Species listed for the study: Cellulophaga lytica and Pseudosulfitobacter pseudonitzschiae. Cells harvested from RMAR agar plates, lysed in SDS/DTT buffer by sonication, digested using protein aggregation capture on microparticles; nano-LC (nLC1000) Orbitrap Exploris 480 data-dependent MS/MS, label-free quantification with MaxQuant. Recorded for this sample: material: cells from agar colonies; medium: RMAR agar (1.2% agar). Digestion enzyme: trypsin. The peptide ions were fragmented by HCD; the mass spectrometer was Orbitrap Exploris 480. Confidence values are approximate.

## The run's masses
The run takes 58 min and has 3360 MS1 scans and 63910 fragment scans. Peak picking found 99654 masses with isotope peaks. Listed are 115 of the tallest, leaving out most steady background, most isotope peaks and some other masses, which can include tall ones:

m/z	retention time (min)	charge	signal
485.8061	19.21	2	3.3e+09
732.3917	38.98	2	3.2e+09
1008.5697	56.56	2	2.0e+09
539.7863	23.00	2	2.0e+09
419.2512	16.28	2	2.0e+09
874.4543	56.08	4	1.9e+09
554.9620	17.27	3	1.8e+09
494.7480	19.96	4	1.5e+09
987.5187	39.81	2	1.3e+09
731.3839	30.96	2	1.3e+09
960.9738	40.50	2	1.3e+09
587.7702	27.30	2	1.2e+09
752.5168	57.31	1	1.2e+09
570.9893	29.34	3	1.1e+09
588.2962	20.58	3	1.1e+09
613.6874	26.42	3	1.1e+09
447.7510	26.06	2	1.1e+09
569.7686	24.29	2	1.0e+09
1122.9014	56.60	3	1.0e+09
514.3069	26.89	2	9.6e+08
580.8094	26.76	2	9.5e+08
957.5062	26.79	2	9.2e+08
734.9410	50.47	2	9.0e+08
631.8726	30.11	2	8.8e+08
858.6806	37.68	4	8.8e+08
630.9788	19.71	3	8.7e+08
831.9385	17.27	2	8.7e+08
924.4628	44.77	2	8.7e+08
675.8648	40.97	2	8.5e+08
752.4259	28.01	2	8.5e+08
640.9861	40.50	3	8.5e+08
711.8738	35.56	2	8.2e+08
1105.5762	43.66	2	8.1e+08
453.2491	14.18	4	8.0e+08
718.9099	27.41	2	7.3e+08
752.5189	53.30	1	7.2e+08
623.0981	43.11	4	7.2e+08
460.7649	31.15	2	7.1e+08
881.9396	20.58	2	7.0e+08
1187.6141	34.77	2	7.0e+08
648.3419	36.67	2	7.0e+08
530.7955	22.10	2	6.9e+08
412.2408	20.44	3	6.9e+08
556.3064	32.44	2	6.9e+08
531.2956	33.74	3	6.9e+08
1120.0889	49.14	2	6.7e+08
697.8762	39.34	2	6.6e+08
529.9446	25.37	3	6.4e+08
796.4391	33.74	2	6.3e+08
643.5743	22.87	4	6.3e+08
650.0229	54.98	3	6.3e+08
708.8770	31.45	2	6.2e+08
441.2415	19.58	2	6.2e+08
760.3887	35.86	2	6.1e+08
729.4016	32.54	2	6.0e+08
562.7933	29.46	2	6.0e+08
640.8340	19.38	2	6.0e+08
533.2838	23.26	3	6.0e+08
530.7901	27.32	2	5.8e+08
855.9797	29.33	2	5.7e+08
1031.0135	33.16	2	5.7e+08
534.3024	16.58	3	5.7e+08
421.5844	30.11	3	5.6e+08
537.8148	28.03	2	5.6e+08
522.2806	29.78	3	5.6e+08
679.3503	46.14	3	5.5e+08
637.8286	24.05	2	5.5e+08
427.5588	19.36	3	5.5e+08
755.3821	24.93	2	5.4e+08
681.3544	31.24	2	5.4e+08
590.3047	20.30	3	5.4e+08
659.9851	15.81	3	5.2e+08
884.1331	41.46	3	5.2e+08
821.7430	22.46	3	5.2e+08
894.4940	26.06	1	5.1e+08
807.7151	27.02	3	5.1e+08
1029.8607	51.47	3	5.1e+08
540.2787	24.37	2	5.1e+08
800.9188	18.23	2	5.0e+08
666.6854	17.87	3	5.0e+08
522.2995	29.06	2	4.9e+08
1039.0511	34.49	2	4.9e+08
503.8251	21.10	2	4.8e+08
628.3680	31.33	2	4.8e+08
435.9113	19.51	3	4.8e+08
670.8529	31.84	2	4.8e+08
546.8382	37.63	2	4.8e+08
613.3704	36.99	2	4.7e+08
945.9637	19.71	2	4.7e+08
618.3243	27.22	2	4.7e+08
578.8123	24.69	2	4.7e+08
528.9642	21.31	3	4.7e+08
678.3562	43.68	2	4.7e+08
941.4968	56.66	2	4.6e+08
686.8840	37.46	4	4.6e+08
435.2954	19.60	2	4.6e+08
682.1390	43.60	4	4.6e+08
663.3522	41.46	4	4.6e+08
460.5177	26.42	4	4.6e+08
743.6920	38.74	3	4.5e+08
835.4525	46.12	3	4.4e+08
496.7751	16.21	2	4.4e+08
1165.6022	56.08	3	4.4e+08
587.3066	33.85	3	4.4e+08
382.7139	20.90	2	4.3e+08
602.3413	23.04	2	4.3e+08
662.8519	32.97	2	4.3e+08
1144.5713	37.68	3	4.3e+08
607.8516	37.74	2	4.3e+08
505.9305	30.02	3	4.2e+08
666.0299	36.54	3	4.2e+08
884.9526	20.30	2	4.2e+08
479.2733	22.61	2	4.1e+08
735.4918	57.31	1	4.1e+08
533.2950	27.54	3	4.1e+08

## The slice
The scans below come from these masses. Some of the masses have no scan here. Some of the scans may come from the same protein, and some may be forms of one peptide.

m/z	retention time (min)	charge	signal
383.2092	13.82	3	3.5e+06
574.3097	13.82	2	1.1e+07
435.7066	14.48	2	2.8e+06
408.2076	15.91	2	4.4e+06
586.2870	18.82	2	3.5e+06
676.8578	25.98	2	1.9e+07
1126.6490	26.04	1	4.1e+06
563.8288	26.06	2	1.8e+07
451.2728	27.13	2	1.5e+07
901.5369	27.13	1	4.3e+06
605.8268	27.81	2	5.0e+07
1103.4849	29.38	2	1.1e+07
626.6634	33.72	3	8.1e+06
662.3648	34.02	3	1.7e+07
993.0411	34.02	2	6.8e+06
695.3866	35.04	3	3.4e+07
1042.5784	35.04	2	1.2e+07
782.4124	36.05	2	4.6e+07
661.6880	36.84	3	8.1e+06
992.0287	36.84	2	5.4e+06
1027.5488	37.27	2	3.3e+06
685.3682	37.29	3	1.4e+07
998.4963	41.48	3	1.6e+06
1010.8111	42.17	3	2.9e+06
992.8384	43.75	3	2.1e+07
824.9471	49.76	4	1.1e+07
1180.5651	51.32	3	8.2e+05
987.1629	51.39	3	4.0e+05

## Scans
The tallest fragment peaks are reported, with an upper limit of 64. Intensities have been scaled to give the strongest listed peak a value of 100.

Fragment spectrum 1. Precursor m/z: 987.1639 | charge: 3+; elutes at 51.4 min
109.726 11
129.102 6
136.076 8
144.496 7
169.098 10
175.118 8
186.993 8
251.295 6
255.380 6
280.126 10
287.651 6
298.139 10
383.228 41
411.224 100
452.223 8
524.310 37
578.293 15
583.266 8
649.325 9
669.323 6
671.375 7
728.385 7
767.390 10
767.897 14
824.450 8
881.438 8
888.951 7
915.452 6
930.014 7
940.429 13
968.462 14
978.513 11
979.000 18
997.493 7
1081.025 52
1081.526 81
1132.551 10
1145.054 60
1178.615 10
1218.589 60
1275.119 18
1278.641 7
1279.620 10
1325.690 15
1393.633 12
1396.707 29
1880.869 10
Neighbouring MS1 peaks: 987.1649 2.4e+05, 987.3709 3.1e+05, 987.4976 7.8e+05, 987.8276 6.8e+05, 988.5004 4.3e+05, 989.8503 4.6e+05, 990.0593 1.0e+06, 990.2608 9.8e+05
Rank 1: (pyro)-QSVLLFGAPAIAATDKDFYSAQVMNYR
Reliability: very high
Interpreted peaks: 175.118 y1; 452.223 y3; 583.266 y4; 881.438 y7; 968.462 y8; 1393.633 y11; 940.429 y16^2; 1081.025 y19^2; 1145.054 y21^2; 1218.589 y22^2; 1275.119 y23^2; 298.139 b3; 411.224 b4; 524.310 b5; 671.375 b6; 728.385 b7; 280.126 b3-18; 383.228 a4; 169.098 int AP; 136.076 Y immonium; 1081.526 y19^2 M+1

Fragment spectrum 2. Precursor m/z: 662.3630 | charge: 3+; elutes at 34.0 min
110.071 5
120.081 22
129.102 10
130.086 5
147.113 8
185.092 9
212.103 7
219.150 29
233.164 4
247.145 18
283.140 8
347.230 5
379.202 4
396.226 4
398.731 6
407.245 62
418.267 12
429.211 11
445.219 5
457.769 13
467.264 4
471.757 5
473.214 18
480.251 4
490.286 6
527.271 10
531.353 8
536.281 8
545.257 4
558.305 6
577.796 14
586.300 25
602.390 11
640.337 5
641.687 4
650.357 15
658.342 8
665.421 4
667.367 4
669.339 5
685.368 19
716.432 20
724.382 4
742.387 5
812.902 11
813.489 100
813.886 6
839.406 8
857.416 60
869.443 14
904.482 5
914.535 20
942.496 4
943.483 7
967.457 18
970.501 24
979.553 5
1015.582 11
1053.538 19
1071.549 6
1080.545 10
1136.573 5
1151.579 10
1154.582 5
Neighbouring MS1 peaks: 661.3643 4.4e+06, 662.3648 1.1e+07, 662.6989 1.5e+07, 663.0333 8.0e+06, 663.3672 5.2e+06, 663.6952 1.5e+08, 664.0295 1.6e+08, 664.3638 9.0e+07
Rank 1: TSFHIVGDITTPNAIASLK
Reliability: very high
Interpreted peaks: 147.113 y1; 347.230 y3; 418.267 y4; 531.353 y5; 602.390 y6; 716.432 y7; 813.489 y8; 407.245 y8^2; 914.535 y9; 457.769 y9^2; 1015.582 y10; 473.214 b4; 586.300 b5; 685.368 b6; 742.387 b7; 857.416 b8; 429.211 b8^2; 970.501 b9; 1071.549 b10; 536.281 b10^2; 129.102 y1-18; 130.086 y1-17; 398.731 y8-17^2; 724.382 b7-18; 839.406 b8-18; 1053.538 b10-18; 527.271 b10-18^2; 1154.582 b11-18; 577.796 b11-18^2; 445.219 a4; 558.305 a5; 212.103 int PN; 283.140 int PNA; 396.226 int PNAI; 467.264 int PNAIA; 110.071 H immonium; 120.081 F immonium

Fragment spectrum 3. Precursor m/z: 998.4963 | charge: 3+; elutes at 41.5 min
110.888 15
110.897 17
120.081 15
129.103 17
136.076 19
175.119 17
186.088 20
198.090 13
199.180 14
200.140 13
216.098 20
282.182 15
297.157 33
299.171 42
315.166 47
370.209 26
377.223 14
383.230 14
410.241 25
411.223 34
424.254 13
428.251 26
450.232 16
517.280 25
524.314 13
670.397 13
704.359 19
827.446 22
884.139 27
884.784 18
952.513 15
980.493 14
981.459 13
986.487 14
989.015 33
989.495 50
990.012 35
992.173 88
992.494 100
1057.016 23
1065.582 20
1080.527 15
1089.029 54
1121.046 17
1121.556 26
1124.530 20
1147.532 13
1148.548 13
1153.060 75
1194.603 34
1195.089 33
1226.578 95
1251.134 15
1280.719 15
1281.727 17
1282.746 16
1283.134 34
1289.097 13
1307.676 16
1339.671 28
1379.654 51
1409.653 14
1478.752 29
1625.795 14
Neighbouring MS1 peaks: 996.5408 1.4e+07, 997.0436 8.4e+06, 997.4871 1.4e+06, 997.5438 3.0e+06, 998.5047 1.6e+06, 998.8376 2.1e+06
Rank 1: QSVLLFGAPAIAATDKDFYSAQVM(ox)NYR as its M+1 isotope
Reliability: high
Interpreted peaks: 175.119 y1; 1147.532 y9; 1089.029 y19^2; 1124.530 y20^2; 1153.060 y21^2; 1226.578 y22^2; 1283.134 y23^2; 1339.671 y24^2; 216.098 b2; 315.166 b3; 428.251 b4; 1080.527 y19-17^2; 1121.046 y21-64^2; 1251.134 y23-64^2; 1307.676 y24-64^2; 198.090 b2-18; 297.157 b3-18; 410.241 b4-18; 411.223 b4-17; 524.314 b5-17; 670.397 b6-18; 992.173 precursor-18^3; 992.494 precursor-17^3; 282.182 int PAI; 299.171 int AQV; 424.254 int PAIAA; 120.081 F immonium; 136.076 Y immonium; 1121.556 y21-64^2 M+1

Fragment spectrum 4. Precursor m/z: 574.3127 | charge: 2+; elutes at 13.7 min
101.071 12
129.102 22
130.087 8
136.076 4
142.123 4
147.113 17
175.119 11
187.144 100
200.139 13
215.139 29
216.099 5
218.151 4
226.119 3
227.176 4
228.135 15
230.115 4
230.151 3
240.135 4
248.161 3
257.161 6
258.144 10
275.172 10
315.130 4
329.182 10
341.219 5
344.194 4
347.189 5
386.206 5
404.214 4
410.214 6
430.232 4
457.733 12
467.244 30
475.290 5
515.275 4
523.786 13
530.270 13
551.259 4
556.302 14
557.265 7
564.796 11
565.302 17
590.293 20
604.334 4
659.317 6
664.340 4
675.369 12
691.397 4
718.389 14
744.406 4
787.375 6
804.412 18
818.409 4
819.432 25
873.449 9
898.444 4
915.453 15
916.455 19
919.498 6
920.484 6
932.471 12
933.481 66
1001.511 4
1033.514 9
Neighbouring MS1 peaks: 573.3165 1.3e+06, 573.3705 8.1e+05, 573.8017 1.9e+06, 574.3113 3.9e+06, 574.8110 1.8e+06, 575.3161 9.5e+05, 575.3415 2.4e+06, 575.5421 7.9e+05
Rank 1: TLNTKWEQK
Reliability: very high
Interpreted peaks: 147.113 y1; 275.172 y2; 404.214 y3; 590.293 y4; 718.389 y5; 819.432 y6; 933.481 y7; 467.244 y7^2; 523.786 y8^2; 215.139 b2; 329.182 b3; 430.232 b4; 744.406 b6; 873.449 b7; 1001.511 b8; 129.102 y1-18; 130.087 y1-17; 257.161 y2-18; 258.144 y2-17; 386.206 y3-18; 916.455 y7-17; 515.275 y8-17^2; 187.144 a2; 565.302 precursor-18^2; 200.139 int LN-28; 216.099 int NT; 228.135 int LN; 230.151 int TK; 344.194 int NTK; 530.270 int NTKW; 101.071 Q immonium

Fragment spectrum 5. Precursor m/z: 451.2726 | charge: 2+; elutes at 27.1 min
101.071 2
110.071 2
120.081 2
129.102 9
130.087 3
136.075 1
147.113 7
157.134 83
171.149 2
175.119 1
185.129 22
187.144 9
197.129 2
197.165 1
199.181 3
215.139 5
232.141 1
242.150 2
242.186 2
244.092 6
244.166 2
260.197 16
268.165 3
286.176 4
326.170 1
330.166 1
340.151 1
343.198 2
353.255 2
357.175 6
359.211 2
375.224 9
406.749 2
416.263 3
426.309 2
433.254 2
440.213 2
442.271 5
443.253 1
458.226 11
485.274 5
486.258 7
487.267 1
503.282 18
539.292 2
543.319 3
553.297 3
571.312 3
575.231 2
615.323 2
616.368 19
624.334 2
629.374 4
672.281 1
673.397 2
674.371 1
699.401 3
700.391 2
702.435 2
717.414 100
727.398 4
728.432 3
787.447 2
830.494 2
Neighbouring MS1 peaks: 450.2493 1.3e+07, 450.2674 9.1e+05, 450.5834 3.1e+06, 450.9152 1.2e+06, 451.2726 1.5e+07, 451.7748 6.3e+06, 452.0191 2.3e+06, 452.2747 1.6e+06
Rank 1: AITLQDLK
Reliability: very high
Interpreted peaks: 147.113 y1; 260.197 y2; 375.224 y3; 503.282 y4; 616.368 y5; 717.414 y6; 359.211 y6^2; 830.494 y7; 185.129 b2; 286.176 b3; 129.102 y1-18; 130.087 y1-17; 242.186 y2-18; 485.274 y4-18; 486.258 y4-17; 699.401 y6-18; 700.391 y6-17; 406.749 y7-18^2; 268.165 b3-18; 624.334 b6-18; 157.134 a2; 442.271 precursor-18^2; 187.144 int IT-28; 197.129 int IT-18; 215.139 int IT; 242.150 int LQ; 244.092 int QD; 343.198 int TLQ; 357.175 int LQD; 458.226 int TLQD; 101.071 Q immonium

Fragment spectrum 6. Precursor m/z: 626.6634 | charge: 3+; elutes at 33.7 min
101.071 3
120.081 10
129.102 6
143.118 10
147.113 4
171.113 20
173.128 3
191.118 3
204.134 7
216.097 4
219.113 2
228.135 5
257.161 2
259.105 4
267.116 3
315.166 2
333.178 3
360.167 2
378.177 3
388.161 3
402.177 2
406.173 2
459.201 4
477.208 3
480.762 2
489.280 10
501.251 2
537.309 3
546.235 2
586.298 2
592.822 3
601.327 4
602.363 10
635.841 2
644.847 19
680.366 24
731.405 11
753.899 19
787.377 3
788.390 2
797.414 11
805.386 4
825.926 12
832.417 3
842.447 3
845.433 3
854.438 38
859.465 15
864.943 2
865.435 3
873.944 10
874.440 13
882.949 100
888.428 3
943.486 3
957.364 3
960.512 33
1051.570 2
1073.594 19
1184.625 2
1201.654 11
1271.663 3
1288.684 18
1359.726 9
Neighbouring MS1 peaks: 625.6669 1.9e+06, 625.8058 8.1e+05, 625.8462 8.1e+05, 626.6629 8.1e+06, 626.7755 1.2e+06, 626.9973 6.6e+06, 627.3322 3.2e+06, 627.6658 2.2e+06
Rank 1: LGGGSFASQLTQELREGK
Reliability: very high
Interpreted peaks: 147.113 y1; 204.134 y2; 333.178 y3; 489.280 y4; 602.363 y5; 731.405 y6; 859.465 y7; 960.512 y8; 480.762 y8^2; 1073.594 y9; 1201.654 y10; 601.327 y10^2; 1288.684 y11; 644.847 y11^2; 1359.726 y12; 680.366 y12^2; 753.899 y13^2; 797.414 y14^2; 825.926 y15^2; 854.438 y16^2; 882.949 y17^2; 171.113 b2; 228.135 b3; 805.386 b9; 129.102 y1-18; 315.166 y3-18; 943.486 y8-17; 1184.625 y10-17; 592.822 y10-17^2; 1271.663 y11-17; 635.841 y11-18^2; 845.433 y16-18^2; 873.944 y17-18^2; 874.440 y17-17^2; 501.251 b6-18; 787.377 b9-18; 143.118 a2; 191.118 int FA-28; 216.097 int SQ; 219.113 int FA; 259.105 int GGGS; 101.071 Q immonium; 120.081 F immonium

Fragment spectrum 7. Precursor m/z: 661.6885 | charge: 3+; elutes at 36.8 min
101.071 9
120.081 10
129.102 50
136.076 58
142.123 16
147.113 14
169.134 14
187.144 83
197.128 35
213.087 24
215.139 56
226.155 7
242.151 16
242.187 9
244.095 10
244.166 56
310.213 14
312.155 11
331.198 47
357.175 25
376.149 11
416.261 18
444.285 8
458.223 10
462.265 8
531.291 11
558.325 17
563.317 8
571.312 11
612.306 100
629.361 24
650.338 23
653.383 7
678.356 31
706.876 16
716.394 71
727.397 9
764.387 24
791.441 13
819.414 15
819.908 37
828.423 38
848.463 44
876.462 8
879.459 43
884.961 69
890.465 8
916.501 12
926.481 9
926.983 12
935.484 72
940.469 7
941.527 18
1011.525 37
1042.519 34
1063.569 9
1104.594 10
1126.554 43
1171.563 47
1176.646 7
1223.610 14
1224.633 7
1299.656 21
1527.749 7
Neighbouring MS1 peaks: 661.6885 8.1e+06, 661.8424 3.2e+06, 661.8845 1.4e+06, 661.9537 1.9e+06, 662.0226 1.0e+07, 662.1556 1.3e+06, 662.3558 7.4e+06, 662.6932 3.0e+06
Rank 1: ITLQDLKEYYSANISPK
Reliability: very high
Interpreted peaks: 147.113 y1; 244.166 y2; 331.198 y3; 444.285 y4; 558.325 y5; 629.361 y6; 716.394 y7; 879.459 y8; 1042.519 y9; 1171.563 y10; 1299.656 y11; 650.338 y11^2; 706.876 y12^2; 764.387 y13^2; 828.423 y14^2; 884.961 y15^2; 935.484 y16^2; 215.139 b2; 571.312 b5; 941.527 b8; 1104.594 b9; 129.102 y1-18; 226.155 y2-18; 819.414 y14-18^2; 819.908 y14-17^2; 926.481 y16-18^2; 197.128 b2-18; 310.213 b3-18; 462.265 b8-18^2; 187.144 a2; 242.151 int LQ; 242.187 int LK; 244.095 int QD; 357.175 int LQD; 458.223 int TLQD; 101.071 Q immonium; 136.076 Y immonium; 926.983 y16-18^2 M+1

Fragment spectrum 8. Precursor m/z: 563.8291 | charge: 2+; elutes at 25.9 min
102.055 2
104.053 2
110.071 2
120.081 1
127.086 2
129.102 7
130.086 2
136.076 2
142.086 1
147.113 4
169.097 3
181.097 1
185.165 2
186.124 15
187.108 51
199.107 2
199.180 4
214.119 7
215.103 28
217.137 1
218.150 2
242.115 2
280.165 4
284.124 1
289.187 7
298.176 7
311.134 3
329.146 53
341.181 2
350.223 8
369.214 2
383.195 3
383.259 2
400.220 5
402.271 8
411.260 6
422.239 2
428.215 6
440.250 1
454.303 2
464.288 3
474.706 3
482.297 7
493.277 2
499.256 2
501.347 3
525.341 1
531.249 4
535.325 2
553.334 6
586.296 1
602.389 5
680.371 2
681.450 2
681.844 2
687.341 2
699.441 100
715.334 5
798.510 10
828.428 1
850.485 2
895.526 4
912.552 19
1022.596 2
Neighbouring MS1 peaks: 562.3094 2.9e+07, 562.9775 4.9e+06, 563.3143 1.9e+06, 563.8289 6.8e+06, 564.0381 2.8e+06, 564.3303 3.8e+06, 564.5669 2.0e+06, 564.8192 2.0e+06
Rank 1: DVNVPTVIAAK
Reliability: very high
Interpreted peaks: 147.113 y1; 218.150 y2; 289.187 y3; 402.271 y4; 602.389 y6; 699.441 y7; 350.223 y7^2; 798.510 y8; 912.552 y9; 215.103 b2; 329.146 b3; 428.215 b4; 129.102 y1-18; 130.086 y1-17; 895.526 y9-17; 311.134 b3-18; 187.108 a2; 400.220 a4; 181.097 int PT-18; 186.124 int VN-28; 199.107 int PT; 214.119 int VN; 280.165 int VPT-18; 298.176 int VPT; 411.260 int PTVI; 482.297 int PTVIA; 553.334 int PTVIAA

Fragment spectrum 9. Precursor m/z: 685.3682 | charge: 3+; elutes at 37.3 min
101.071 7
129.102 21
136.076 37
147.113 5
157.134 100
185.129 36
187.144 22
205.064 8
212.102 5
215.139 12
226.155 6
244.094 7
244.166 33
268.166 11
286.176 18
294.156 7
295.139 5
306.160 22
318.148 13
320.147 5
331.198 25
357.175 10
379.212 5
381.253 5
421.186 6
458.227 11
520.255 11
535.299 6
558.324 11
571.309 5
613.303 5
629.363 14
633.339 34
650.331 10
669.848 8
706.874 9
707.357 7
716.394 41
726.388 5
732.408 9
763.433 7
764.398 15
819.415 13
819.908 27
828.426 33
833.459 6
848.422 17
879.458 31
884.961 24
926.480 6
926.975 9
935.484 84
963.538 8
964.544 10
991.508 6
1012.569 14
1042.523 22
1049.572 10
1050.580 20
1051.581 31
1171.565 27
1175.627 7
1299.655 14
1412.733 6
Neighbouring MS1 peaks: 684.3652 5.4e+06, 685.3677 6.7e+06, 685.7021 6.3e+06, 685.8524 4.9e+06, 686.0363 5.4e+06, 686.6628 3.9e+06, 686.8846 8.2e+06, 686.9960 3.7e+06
Against scan 7, the neutral mass is about 71.04 Da heavier. The peaks in common include that scan's y9, y10, y11, y11^2, y12^2, y14^2, y15^2 and y16^2. Moved by the same mass: that scan's b2 to 286.176 (b3 here), b8 to 1012.569 (b9 here), b9 to 1175.627 (b10 here).
Rank 1: AITLQDLKEYYSANISPK
Reliability: very high
Interpreted peaks: 147.113 y1; 244.166 y2; 331.198 y3; 558.324 y5; 629.363 y6; 716.394 y7; 879.458 y8; 1042.523 y9; 1171.565 y10; 1299.655 y11; 650.331 y11^2; 1412.733 y12; 706.874 y12^2; 828.426 y14^2; 884.961 y15^2; 935.484 y16^2; 185.129 b2; 286.176 b3; 1012.569 b9; 1175.627 b10; 669.848 b11^2; 129.102 y1-18; 226.155 y2-18; 819.415 y14-18^2; 819.908 y14-17^2; 926.480 y16-18^2; 926.975 y16-17^2; 268.166 b3-18; 381.253 b4-18; 157.134 a2; 187.144 int IT-28; 215.139 int IT; 244.094 int QD; 357.175 int LQD; 458.227 int TLQD; 101.071 Q immonium; 136.076 Y immonium
Probably mixed in: GVHVNAEKFNELIEDPNTVLVDMR [z=4] - 294.156 b3; 306.160 y2; 421.186 y3; 520.255 y4; 633.339 y5; 732.408 y6; 833.459 y7

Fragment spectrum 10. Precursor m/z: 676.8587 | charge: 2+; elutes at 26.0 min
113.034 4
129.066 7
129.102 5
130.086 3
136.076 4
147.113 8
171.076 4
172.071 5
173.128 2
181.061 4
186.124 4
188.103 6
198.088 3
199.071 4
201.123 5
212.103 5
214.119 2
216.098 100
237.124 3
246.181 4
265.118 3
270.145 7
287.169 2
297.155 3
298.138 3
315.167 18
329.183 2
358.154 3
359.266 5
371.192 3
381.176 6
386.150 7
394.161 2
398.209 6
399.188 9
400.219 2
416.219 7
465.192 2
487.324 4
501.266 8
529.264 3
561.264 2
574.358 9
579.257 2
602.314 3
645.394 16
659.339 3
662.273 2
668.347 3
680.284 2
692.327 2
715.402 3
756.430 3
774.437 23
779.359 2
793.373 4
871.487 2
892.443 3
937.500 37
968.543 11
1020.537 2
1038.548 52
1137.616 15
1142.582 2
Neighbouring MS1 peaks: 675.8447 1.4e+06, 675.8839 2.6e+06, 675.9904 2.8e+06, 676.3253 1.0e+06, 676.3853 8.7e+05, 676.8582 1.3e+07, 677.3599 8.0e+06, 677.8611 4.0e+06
Rank 1: TNVTYEASQLVK
Reliability: very high
Interpreted peaks: 147.113 y1; 246.181 y2; 359.266 y3; 487.324 y4; 574.358 y5; 645.394 y6; 774.437 y7; 937.500 y8; 1038.548 y9; 1137.616 y10; 216.098 b2; 315.167 b3; 779.359 b7; 129.102 y1-18; 130.086 y1-17; 756.430 y7-18; 1020.537 y9-18; 198.088 b2-18; 199.071 b2-17; 297.155 b3-18; 298.138 b3-17; 399.188 b4-17; 561.264 b5-18; 188.103 a2; 287.169 a3; 668.347 precursor-17^2; 173.128 int VT-28; 186.124 int NV-28; 201.123 int VT; 214.119 int NV; 237.124 int TY-28; 265.118 int TY; 329.183 int SQL; 394.161 int TYE; 400.219 int ASQL; 136.076 Y immonium

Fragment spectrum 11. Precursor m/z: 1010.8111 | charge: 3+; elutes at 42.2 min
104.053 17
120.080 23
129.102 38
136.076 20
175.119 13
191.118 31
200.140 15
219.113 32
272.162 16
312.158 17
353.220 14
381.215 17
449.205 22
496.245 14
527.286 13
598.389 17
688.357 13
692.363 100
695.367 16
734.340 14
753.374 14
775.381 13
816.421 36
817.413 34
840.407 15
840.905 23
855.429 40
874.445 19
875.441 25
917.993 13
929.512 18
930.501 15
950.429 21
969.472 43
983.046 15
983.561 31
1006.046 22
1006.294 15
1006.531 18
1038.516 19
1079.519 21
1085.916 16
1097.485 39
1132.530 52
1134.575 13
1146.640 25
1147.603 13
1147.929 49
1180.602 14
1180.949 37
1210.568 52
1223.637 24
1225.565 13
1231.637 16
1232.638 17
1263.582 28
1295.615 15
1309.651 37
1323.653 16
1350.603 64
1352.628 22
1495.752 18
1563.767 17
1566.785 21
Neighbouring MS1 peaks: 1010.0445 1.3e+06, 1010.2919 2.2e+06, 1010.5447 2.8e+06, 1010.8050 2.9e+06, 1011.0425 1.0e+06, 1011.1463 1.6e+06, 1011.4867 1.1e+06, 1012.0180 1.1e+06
Rank 1: AFETMGSKLNMLENISMYNYPVDYAK as its M+1 isotope
Reliability: high
Interpreted peaks: 381.215 y3; 496.245 y4; 692.363 y6; 855.429 y7; 969.472 y8; 1132.530 y9; 1263.582 y10; 1350.603 y11; 219.113 b2; 449.205 b4; 1079.519 b10; 1210.568 b11; 1323.653 b12; 840.407 b15^2; 129.102 y1-18; 200.140 y2-18; 191.118 a2; 312.158 int PVD; 104.053 M immonium; 120.080 F immonium; 136.076 Y immonium; 840.905 b15^2 M+1

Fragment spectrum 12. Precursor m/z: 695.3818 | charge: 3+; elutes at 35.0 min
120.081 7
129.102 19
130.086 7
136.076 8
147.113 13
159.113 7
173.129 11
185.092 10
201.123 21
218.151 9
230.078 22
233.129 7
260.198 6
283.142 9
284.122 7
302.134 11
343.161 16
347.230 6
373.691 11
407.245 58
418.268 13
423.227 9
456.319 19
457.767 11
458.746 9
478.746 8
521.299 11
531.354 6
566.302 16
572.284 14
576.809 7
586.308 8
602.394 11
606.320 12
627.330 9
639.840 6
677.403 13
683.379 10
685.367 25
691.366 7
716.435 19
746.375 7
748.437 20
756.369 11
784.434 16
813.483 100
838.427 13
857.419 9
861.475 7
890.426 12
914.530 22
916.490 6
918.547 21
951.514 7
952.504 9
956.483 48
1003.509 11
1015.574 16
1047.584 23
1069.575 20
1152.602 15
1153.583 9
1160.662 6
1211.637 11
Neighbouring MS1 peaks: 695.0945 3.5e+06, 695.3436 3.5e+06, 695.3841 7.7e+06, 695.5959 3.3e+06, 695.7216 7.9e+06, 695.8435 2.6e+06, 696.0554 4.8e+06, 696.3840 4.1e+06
Compared with scan 2, this peptide measures about 99.06 Da heavier. The peaks in common include that scan's y5, y6, y7, y8, y8^2, y9, y9^2 and y10. Moved by the same mass, divided by the ion's charge: scan 2's b4 to 572.284 (b5 here), b5 to 685.367 (b6 here), b6 to 784.434 (b7 here), b8 to 956.483 (b9 here), b8^2 to 478.746 (b9^2 here).
Rank 1: VTSFHIVGDITTPNAIASLK
Reliability: high
Interpreted peaks: 147.113 y1; 260.198 y2; 347.230 y3; 418.268 y4; 531.354 y5; 602.394 y6; 716.435 y7; 813.483 y8; 407.245 y8^2; 914.530 y9; 457.767 y9^2; 1015.574 y10; 201.123 b2; 572.284 b5; 685.367 b6; 784.434 b7; 956.483 b9; 478.746 b9^2; 1069.575 b10; 129.102 y1-18; 130.086 y1-17; 1152.602 b11-18; 576.809 b11-18^2; 627.330 b12-18^2; 173.129 a2; 283.142 int PNA; 120.081 F immonium

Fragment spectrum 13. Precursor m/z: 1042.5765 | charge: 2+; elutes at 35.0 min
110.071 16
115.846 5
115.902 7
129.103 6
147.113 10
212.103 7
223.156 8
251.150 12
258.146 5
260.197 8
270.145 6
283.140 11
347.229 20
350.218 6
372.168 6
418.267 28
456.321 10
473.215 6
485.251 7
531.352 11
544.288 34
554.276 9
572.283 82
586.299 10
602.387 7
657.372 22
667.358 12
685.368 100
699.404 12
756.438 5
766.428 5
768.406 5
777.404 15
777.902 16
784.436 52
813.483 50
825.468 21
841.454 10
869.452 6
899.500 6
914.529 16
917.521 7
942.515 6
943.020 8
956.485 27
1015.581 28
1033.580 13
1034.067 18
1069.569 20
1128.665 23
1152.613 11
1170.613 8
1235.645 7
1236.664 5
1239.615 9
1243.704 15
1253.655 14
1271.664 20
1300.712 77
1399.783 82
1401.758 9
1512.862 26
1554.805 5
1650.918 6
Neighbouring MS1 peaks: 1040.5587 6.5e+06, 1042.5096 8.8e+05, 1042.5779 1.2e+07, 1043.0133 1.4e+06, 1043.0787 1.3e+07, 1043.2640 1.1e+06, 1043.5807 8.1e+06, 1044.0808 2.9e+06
Same neutral mass as scan 12, in a different charge state and at about the same time. The peaks in common include scan 12's y2, y3, y4, y5, y6, y8, y9 and y10.
Rank 1: VTSFHIVGDITTPNAIASLK
Reliability: very high
Interpreted peaks: 147.113 y1; 260.197 y2; 347.229 y3; 418.267 y4; 531.352 y5; 602.387 y6; 813.483 y8; 914.529 y9; 1015.581 y10; 1128.665 y11; 1300.712 y13; 1399.783 y14; 1512.862 y15; 825.468 y16^2; 942.515 y18^2; 572.283 b5; 685.368 b6; 784.436 b7; 841.454 b8; 956.485 b9; 1069.569 b10; 1170.613 b11; 1271.664 b12; 777.404 b15^2; 129.103 y1-18; 699.404 y7-17; 270.145 b3-18; 554.276 b5-18; 667.358 b6-18; 766.428 b7-18; 1152.613 b11-18; 1253.655 b12-18; 544.288 a5; 657.372 a6; 756.438 a7; 1034.067 precursor-17^2; 212.103 int PN; 223.156 int HI-28; 251.150 int HI; 283.140 int PNA; 350.218 int HIV; 372.168 int SFH; 473.215 int TSFH; 485.251 int SFHI; 110.071 H immonium; 777.902 b15^2 M+1; 943.020 y18^2 M+1

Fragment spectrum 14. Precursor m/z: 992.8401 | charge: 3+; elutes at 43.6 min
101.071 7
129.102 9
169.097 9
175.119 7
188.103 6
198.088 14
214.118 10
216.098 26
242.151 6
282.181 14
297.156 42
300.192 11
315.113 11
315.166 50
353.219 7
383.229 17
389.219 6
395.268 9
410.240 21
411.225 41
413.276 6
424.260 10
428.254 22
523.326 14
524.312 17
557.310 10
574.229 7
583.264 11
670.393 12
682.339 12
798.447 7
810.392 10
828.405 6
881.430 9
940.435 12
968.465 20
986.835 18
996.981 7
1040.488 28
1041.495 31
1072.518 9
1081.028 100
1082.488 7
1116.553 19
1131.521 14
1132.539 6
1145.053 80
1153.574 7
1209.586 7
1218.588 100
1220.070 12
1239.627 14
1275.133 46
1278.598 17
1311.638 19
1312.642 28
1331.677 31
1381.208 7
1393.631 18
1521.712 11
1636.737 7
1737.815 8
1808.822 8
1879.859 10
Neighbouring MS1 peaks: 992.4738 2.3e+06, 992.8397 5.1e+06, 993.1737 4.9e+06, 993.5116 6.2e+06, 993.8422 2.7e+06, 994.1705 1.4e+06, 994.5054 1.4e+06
Against scan 1, the neutral mass is about 17.03 Da heavier. The peaks in common include that scan's y7, y8, y11, y16^2, y19^2, y21^2, y22^2 and y23^2. Shifted by that mass: that scan's b3 to 315.166, b4 to 428.254.
Rank 1: QSVLLFGAPAIAATDKDFYSAQVMNYR
Reliability: very high
Interpreted peaks: 175.119 y1; 583.264 y4; 682.339 y5; 810.392 y6; 881.430 y7; 968.465 y8; 1131.521 y9; 1278.598 y10; 1393.631 y11; 1521.712 y12; 1636.737 y13; 1737.815 y14; 1808.822 y15; 1879.859 y16; 940.435 y16^2; 996.981 y17^2; 1081.028 y19^2; 1116.553 y20^2; 1145.053 y21^2; 1218.588 y22^2; 1275.133 y23^2; 1331.677 y24^2; 1381.208 y25^2; 216.098 b2; 315.166 b3; 428.254 b4; 1072.518 y19-17^2; 1209.586 y22-18^2; 198.088 b2-18; 297.156 b3-18; 410.240 b4-18; 411.225 b4-17; 523.326 b5-18; 524.312 b5-17; 670.393 b6-18; 798.447 b8-18; 1311.638 b25-17^2; 101.071 a1; 188.103 a2; 986.835 precursor-18^3; 169.097 int AP; 282.181 int PAI; 300.192 int SVL; 353.219 int APAI; 389.219 int LFGA; 413.276 int SVLL

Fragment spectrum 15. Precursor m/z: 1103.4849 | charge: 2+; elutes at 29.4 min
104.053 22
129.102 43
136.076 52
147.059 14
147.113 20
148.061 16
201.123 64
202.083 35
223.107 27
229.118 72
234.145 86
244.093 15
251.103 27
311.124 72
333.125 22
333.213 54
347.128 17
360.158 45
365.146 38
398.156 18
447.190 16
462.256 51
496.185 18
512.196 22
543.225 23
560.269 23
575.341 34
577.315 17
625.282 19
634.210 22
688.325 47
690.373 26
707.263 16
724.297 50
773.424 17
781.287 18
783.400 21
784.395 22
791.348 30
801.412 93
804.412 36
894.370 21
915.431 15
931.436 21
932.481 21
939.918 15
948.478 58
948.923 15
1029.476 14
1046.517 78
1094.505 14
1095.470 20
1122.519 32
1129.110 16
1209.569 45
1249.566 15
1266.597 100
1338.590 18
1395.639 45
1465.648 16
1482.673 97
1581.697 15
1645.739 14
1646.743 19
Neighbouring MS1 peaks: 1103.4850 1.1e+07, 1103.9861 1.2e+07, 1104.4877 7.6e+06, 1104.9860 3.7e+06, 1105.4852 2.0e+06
Rank 1: DIMSNYSEGYNQNDLEVSK
Reliability: very high
Interpreted peaks: 147.113 y1; 234.145 y2; 333.213 y3; 462.256 y4; 575.341 y5; 690.373 y6; 804.412 y7; 1046.517 y9; 1209.569 y10; 1266.597 y11; 1395.639 y12; 1482.673 y13; 1645.739 y14; 229.118 b2; 360.158 b3; 447.190 b4; 724.297 b6; 129.102 y1-18; 1029.476 y9-17; 1249.566 y11-17; 625.282 y11-17^2; 1465.648 y13-17; 543.225 b5-18; 201.123 a2; 202.083 int SN; 223.107 int YS-28; 251.103 int YS; 333.125 int MSN; 365.146 int SNY; 496.185 int MSNY; 104.053 M immonium; 136.076 Y immonium; 1646.743 y14 M+1

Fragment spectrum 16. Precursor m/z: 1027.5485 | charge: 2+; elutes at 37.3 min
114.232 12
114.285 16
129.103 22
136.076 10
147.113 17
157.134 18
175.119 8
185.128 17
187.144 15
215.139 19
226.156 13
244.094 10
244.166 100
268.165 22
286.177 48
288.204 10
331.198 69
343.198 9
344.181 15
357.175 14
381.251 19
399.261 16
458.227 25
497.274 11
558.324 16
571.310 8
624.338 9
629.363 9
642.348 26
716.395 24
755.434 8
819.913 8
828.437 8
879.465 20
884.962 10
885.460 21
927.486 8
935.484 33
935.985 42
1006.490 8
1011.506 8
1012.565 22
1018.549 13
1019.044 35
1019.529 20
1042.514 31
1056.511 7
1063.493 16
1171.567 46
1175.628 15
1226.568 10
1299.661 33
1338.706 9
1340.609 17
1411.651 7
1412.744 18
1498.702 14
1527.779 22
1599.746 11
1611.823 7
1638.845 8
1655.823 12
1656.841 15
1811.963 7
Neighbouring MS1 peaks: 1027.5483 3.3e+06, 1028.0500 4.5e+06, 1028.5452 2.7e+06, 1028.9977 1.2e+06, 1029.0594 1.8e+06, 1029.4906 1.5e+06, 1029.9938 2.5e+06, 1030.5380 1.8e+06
The same neutral mass as scan 9, at another charge and at about the same time. Shared peaks include that scan's y7, y8, y9, y10, y11, y12, y15^2 and y16^2.
Rank 1: AITLQDLKEYYSANISPK
Reliability: very high
Interpreted peaks: 147.113 y1; 244.166 y2; 331.198 y3; 558.324 y5; 629.363 y6; 716.395 y7; 879.465 y8; 1042.514 y9; 1171.567 y10; 1299.661 y11; 1412.744 y12; 1527.779 y13; 1655.823 y14; 884.962 y15^2; 935.484 y16^2; 185.128 b2; 286.177 b3; 399.261 b4; 642.348 b6; 755.434 b7; 1012.565 b9; 1175.628 b10; 1338.706 b11; 129.103 y1-18; 226.156 y2-18; 819.913 y14-17^2; 268.165 b3-18; 381.251 b4-18; 624.338 b6-18; 157.134 a2; 1018.549 precursor-18^2; 1019.044 precursor-17^2; 187.144 int IT-28; 215.139 int IT; 244.094 int QD; 343.198 int TLQ; 357.175 int LQD; 458.227 int TLQD; 136.076 Y immonium; 935.985 y16^2 M+1; 1656.841 y14 M+1

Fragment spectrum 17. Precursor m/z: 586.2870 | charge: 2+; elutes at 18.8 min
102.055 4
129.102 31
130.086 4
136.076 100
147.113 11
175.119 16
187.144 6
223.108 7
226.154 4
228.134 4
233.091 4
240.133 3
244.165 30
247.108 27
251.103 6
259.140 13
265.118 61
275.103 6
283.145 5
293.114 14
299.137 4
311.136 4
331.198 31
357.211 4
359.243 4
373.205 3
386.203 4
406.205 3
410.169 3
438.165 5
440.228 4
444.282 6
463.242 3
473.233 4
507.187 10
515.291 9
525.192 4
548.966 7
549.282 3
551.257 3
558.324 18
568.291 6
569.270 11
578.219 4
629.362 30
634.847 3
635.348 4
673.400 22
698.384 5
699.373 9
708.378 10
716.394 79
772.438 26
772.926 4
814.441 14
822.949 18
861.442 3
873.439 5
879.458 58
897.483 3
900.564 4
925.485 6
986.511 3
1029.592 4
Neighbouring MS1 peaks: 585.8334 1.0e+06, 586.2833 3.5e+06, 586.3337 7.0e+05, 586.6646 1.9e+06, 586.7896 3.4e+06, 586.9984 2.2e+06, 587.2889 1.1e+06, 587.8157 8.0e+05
Compared with scan 7, this peptide measures about 811.48 Da lighter. The peaks in common include that scan's y1, y2, y3, y4, y5, y6, y7 and y8. Shifted by that mass: scan 7's b9 to 293.114 (b2 here).
Rank 1: EYYSANISPK
Reliability: very high
Interpreted peaks: 147.113 y1; 244.165 y2; 331.198 y3; 444.282 y4; 558.324 y5; 629.362 y6; 716.394 y7; 879.458 y8; 440.228 y8^2; 293.114 b2; 129.102 y1-18; 130.086 y1-17; 226.154 y2-18; 698.384 y7-18; 699.373 y7-17; 861.442 y8-18; 275.103 b2-18; 438.165 b3-18; 102.055 a1; 265.118 a2; 223.108 int YS-28; 228.134 int NI; 233.091 int YS-18; 251.103 int YS; 386.203 int SANI; 136.076 Y immonium
Probably mixed in: ITKEQEEKVSNIALR [z=3] - 175.119 y1; 359.243 y3; 673.400 y6; 900.564 y8; 986.511 b8

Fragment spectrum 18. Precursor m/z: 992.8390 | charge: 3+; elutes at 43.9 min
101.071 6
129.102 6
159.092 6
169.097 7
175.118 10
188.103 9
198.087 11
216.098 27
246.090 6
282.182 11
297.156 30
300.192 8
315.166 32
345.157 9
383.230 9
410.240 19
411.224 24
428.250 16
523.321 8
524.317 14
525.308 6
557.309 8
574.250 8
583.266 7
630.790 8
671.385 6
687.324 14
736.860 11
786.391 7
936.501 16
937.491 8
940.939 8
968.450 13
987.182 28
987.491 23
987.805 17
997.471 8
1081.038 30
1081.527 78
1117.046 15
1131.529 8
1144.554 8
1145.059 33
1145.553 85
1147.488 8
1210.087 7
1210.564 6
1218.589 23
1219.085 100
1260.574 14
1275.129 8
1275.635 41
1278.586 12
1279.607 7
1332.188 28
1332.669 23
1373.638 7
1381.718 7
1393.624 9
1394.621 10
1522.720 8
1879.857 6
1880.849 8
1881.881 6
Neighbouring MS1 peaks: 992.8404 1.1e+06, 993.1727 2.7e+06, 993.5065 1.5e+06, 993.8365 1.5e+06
Same precursor as scan 14 and at about the same time. Recurring here: that scan's y9, y10, y11, y16, y19^2, y21^2, y22^2 and y23^2.
Rank 1: QSVLLFGAPAIAATDKDFYSAQVMNYR
Reliability: very high
Interpreted peaks: 175.118 y1; 583.266 y4; 968.450 y8; 1131.529 y9; 1278.586 y10; 1393.624 y11; 1879.857 y16; 1081.038 y19^2; 1145.059 y21^2; 1218.589 y22^2; 1275.129 y23^2; 216.098 b2; 315.166 b3; 428.250 b4; 1260.574 y10-18; 630.790 y10-18^2; 1210.087 y22-17^2; 198.087 b2-18; 297.156 b3-18; 410.240 b4-18; 411.224 b4-17; 523.321 b5-18; 524.317 b5-17; 671.385 b6-17; 101.071 a1; 188.103 a2; 282.182 int PAI; 300.192 int SVL; 345.157 int VMN; 1145.553 y21^2 M+1; 1394.621 y11 M+1; 1880.849 y16 M+1

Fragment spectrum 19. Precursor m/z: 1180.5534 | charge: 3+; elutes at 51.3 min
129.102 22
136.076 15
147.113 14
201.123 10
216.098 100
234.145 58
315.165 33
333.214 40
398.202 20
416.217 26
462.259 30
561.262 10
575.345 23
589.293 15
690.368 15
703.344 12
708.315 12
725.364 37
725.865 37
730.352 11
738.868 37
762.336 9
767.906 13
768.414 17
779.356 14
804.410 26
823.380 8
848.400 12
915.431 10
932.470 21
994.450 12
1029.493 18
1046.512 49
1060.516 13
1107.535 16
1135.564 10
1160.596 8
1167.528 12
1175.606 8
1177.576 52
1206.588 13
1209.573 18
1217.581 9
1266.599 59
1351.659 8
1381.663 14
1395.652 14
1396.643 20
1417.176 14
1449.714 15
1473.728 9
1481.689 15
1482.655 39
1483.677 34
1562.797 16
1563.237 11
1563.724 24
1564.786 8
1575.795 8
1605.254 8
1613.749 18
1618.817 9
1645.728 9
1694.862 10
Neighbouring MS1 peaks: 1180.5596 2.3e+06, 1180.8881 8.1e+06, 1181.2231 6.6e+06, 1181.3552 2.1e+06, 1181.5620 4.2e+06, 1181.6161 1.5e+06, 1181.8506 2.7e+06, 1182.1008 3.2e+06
Compared with scan 15, this peptide measures about 1333.68 Da heavier. The peaks in common include that scan's y6, y7, y9, y10, y11, y12, y13 and y14. Shifted by that mass: scan 15's b2 to 1562.797 (b14 here).
Rank 1: TNVTYEASQLVKDIMSNYSEGYNQNDLEVSK
Reliability: very high
Interpreted peaks: 147.113 y1; 234.145 y2; 333.214 y3; 462.259 y4; 575.345 y5; 690.368 y6; 804.410 y7; 932.470 y8; 1046.512 y9; 1209.573 y10; 1266.599 y11; 1395.652 y12; 1482.655 y13; 1645.728 y14; 823.380 y14^2; 1167.528 y20^2; 216.098 b2; 315.165 b3; 416.217 b4; 708.315 b6; 779.356 b7; 994.450 b9; 1107.535 b10; 1206.588 b11; 1449.714 b13; 725.364 b13^2; 1562.797 b14; 1029.493 b18^2; 129.102 y1-18; 915.431 y8-17; 398.202 b4-18; 561.262 b5-18; 762.336 b7-17; 201.123 int VT; 136.076 Y immonium; 725.865 b13^2 M+1; 1396.643 y12 M+1

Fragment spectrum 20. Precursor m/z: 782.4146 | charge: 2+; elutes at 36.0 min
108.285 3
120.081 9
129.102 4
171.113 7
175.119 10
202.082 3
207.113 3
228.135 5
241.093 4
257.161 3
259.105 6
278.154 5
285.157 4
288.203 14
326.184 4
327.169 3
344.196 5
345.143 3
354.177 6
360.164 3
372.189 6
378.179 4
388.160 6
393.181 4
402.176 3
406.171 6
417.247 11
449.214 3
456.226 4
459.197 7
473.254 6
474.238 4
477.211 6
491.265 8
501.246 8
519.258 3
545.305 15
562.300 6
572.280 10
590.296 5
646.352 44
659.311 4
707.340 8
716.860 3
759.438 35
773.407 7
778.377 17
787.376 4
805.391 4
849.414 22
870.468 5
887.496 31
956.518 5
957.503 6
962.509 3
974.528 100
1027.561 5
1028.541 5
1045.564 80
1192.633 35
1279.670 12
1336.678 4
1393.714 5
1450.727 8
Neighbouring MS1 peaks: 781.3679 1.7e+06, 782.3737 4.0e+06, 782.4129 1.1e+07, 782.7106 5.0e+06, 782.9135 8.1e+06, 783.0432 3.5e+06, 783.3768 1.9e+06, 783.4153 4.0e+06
Relative to scan 6, the neutral mass is about 314.15 Da lighter. The peaks in common include scan 6's b2, b3 and b9. Moved by the same mass: that scan's y5 to 288.203 (y2 here), y6 to 417.247 (y3 here), y7 to 545.305 (y4 here), y8 to 646.352 (y5 here), y9 to 759.438 (y6 here).
Rank 1: LGGGSFASQLTQELR
Reliability: very high
Interpreted peaks: 175.119 y1; 288.203 y2; 417.247 y3; 545.305 y4; 646.352 y5; 759.438 y6; 887.496 y7; 974.528 y8; 1045.564 y9; 1192.633 y10; 1279.670 y11; 1336.678 y12; 1393.714 y13; 1450.727 y14; 171.113 b2; 228.135 b3; 285.157 b4; 372.189 b5; 519.258 b6; 590.296 b7; 805.391 b9; 870.468 y7-17; 956.518 y8-18; 957.503 y8-17; 1027.561 y9-18; 1028.541 y9-17; 716.860 y14-18^2; 354.177 b5-18; 501.246 b6-18; 572.280 b7-18; 659.311 b8-18; 787.376 b9-18; 257.161 a4; 344.196 a5; 491.265 a6; 562.300 a7; 773.407 precursor-18^2; 202.082 int GGS; 259.105 int GGGS; 120.081 F immonium
Probably mixed in: AGTFNQGYSLTENLAASNLDMK [z=3] - 278.154 y2; 393.181 y3; 707.340 y6; 778.377 y7; 849.414 y8

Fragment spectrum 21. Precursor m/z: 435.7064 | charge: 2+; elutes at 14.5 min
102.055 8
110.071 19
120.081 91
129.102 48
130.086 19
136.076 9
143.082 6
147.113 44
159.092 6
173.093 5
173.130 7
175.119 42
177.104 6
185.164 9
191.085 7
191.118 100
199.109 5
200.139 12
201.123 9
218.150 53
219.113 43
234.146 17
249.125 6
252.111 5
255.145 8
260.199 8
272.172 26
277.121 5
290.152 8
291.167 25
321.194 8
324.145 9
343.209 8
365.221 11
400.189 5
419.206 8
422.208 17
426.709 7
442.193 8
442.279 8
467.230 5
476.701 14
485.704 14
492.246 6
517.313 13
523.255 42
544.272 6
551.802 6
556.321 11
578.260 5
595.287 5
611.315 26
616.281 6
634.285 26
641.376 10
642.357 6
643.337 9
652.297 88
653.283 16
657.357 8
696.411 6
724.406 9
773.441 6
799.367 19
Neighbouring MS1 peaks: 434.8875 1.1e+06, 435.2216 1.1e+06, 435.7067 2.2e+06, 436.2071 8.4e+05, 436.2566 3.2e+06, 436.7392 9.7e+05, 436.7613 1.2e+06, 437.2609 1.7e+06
Rank 1: AFETMGSK
Reliability: very high
Interpreted peaks: 147.113 y1; 234.146 y2; 291.167 y3; 422.208 y4; 523.255 y5; 652.297 y6; 799.367 y7; 400.189 y7^2; 219.113 b2; 129.102 y1-18; 130.086 y1-17; 634.285 y6-18; 191.118 a2; 249.125 int FE-28; 277.121 int FE; 102.055 E immonium; 120.081 F immonium

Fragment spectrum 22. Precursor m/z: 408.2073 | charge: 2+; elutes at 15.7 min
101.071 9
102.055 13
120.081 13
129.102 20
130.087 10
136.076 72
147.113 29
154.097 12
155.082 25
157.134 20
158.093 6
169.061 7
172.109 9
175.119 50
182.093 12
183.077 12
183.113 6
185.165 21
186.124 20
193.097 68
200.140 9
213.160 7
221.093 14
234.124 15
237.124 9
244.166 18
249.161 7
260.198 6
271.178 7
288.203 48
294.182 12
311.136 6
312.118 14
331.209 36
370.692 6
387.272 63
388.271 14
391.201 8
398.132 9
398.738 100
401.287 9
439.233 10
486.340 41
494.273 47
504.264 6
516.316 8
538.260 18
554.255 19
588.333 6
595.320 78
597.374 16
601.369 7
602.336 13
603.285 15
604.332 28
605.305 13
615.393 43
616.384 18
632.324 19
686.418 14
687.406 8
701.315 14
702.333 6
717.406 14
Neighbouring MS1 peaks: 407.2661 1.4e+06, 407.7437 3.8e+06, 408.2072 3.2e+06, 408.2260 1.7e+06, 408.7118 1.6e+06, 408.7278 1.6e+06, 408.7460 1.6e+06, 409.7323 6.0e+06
Rank 1: GYTYGVR
Reliability: very high
Interpreted peaks: 175.119 y1; 331.209 y3; 494.273 y4; 595.320 y5; 221.093 b2; 158.093 y1-17; 370.692 y6-18^2; 193.097 a2; 136.076 Y immonium

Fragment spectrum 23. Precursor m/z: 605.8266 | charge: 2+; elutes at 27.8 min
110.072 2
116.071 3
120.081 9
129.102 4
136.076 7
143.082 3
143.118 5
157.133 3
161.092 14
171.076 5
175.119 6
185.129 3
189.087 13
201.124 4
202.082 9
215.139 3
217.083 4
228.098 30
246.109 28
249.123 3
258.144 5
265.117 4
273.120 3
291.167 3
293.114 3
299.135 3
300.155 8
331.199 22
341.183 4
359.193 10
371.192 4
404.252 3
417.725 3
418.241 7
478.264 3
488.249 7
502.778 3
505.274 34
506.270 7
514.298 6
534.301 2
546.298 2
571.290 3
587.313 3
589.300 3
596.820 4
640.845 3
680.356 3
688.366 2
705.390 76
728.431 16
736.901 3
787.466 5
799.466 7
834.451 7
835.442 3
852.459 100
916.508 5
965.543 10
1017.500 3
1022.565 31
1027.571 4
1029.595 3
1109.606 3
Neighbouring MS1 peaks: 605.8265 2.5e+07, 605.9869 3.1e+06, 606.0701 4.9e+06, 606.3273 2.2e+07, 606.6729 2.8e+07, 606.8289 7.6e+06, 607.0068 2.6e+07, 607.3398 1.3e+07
Rank 1: TSGLFTVSSGVR
Reliability: very high
Interpreted peaks: 175.119 y1; 418.241 y4; 505.274 y5; 705.390 y7; 852.459 y8; 965.543 y9; 1022.565 y10; 1109.606 y11; 189.087 b2; 246.109 b3; 359.193 b4; 587.313 y6-17; 834.451 y8-18; 417.725 y8-18^2; 502.778 y10-18^2; 546.298 y11-18^2; 171.076 b2-18; 228.098 b3-18; 341.183 b4-18; 488.249 b5-18; 589.300 b6-18; 688.366 b7-18; 161.092 a2; 331.199 a4; 596.820 precursor-18^2; 201.124 int TV; 249.123 int FT; 258.144 int SGL; 120.081 F immonium

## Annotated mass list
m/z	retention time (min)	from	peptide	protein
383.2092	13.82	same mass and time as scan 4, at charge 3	TLNTKWEQK	Peptidase M16 domain protein (F0RIK8)
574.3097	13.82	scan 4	TLNTKWEQK	Peptidase M16 domain protein (F0RIK8)
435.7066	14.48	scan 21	AFETMGSK	Peptidase M16 domain protein (F0RIK8)
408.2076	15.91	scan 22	GYTYGVR	Peptidase M16 domain protein (F0RIK8)
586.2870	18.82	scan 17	EYYSANISPK	Peptidase M16 domain protein (F0RIK8)
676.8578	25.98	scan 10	TNVTYEASQLVK	Peptidase M16 domain protein (F0RIK8)
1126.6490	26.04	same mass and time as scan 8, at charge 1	DVNVPTVIAAK	Peptidase M16 domain protein (F0RIK8)
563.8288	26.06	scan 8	DVNVPTVIAAK	Peptidase M16 domain protein (F0RIK8)
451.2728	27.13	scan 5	AITLQDLK	Peptidase M16 domain protein (F0RIK8)
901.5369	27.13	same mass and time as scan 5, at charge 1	AITLQDLK	Peptidase M16 domain protein (F0RIK8)
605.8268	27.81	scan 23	TSGLFTVSSGVR	Peptidase M16 domain protein (F0RIK8)
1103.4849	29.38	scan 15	DIMSNYSEGYNQNDLEVSK	Peptidase M16 domain protein (F0RIK8)
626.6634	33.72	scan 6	LGGGSFASQLTQELREGK	Peptidase M16 domain protein (F0RIK8)
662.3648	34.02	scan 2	TSFHIVGDITTPNAIASLK	Peptidase M16 domain protein (F0RIK8)
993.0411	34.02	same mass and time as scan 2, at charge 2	TSFHIVGDITTPNAIASLK	Peptidase M16 domain protein (F0RIK8)
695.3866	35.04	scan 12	VTSFHIVGDITTPNAIASLK	Peptidase M16 domain protein (F0RIK8)
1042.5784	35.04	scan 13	VTSFHIVGDITTPNAIASLK	Peptidase M16 domain protein (F0RIK8)
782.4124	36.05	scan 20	LGGGSFASQLTQELR	Peptidase M16 domain protein (F0RIK8)
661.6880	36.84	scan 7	ITLQDLKEYYSANISPK	Peptidase M16 domain protein (F0RIK8)
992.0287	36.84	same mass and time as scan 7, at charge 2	ITLQDLKEYYSANISPK	Peptidase M16 domain protein (F0RIK8)
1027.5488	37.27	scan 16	AITLQDLKEYYSANISPK	Peptidase M16 domain protein (F0RIK8)
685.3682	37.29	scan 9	AITLQDLKEYYSANISPK	Peptidase M16 domain protein (F0RIK8)
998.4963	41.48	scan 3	QSVLLFGAPAIAATDKDFYSAQVM(ox)NYR as its M+1 isotope	Peptidase M16 domain protein (F0RIK8)
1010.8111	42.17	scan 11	AFETMGSKLNMLENISMYNYPVDYAK as its M+1 isotope	Peptidase M16 domain protein (F0RIK8)
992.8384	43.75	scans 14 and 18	QSVLLFGAPAIAATDKDFYSAQVMNYR	Peptidase M16 domain protein (F0RIK8)
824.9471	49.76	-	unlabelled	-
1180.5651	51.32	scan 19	TNVTYEASQLVKDIMSNYSEGYNQNDLEVSK	Peptidase M16 domain protein (F0RIK8)
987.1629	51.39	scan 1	(pyro)-QSVLLFGAPAIAATDKDFYSAQVMNYR	Peptidase M16 domain protein (F0RIK8)

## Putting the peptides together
- Scans 1, 2, 3, 4, 5, 6, 7, 8, 9, 10, 11, 12, 13, 14, 15, 16, 17, 18, 19, 20, 21, 22 and 23: 18 peptides of Peptidase M16 domain protein (Celly_2535, F0RIK8). These scans cover residues 679-736, 753-804, 812-854 and 864-889 of its 950 residues.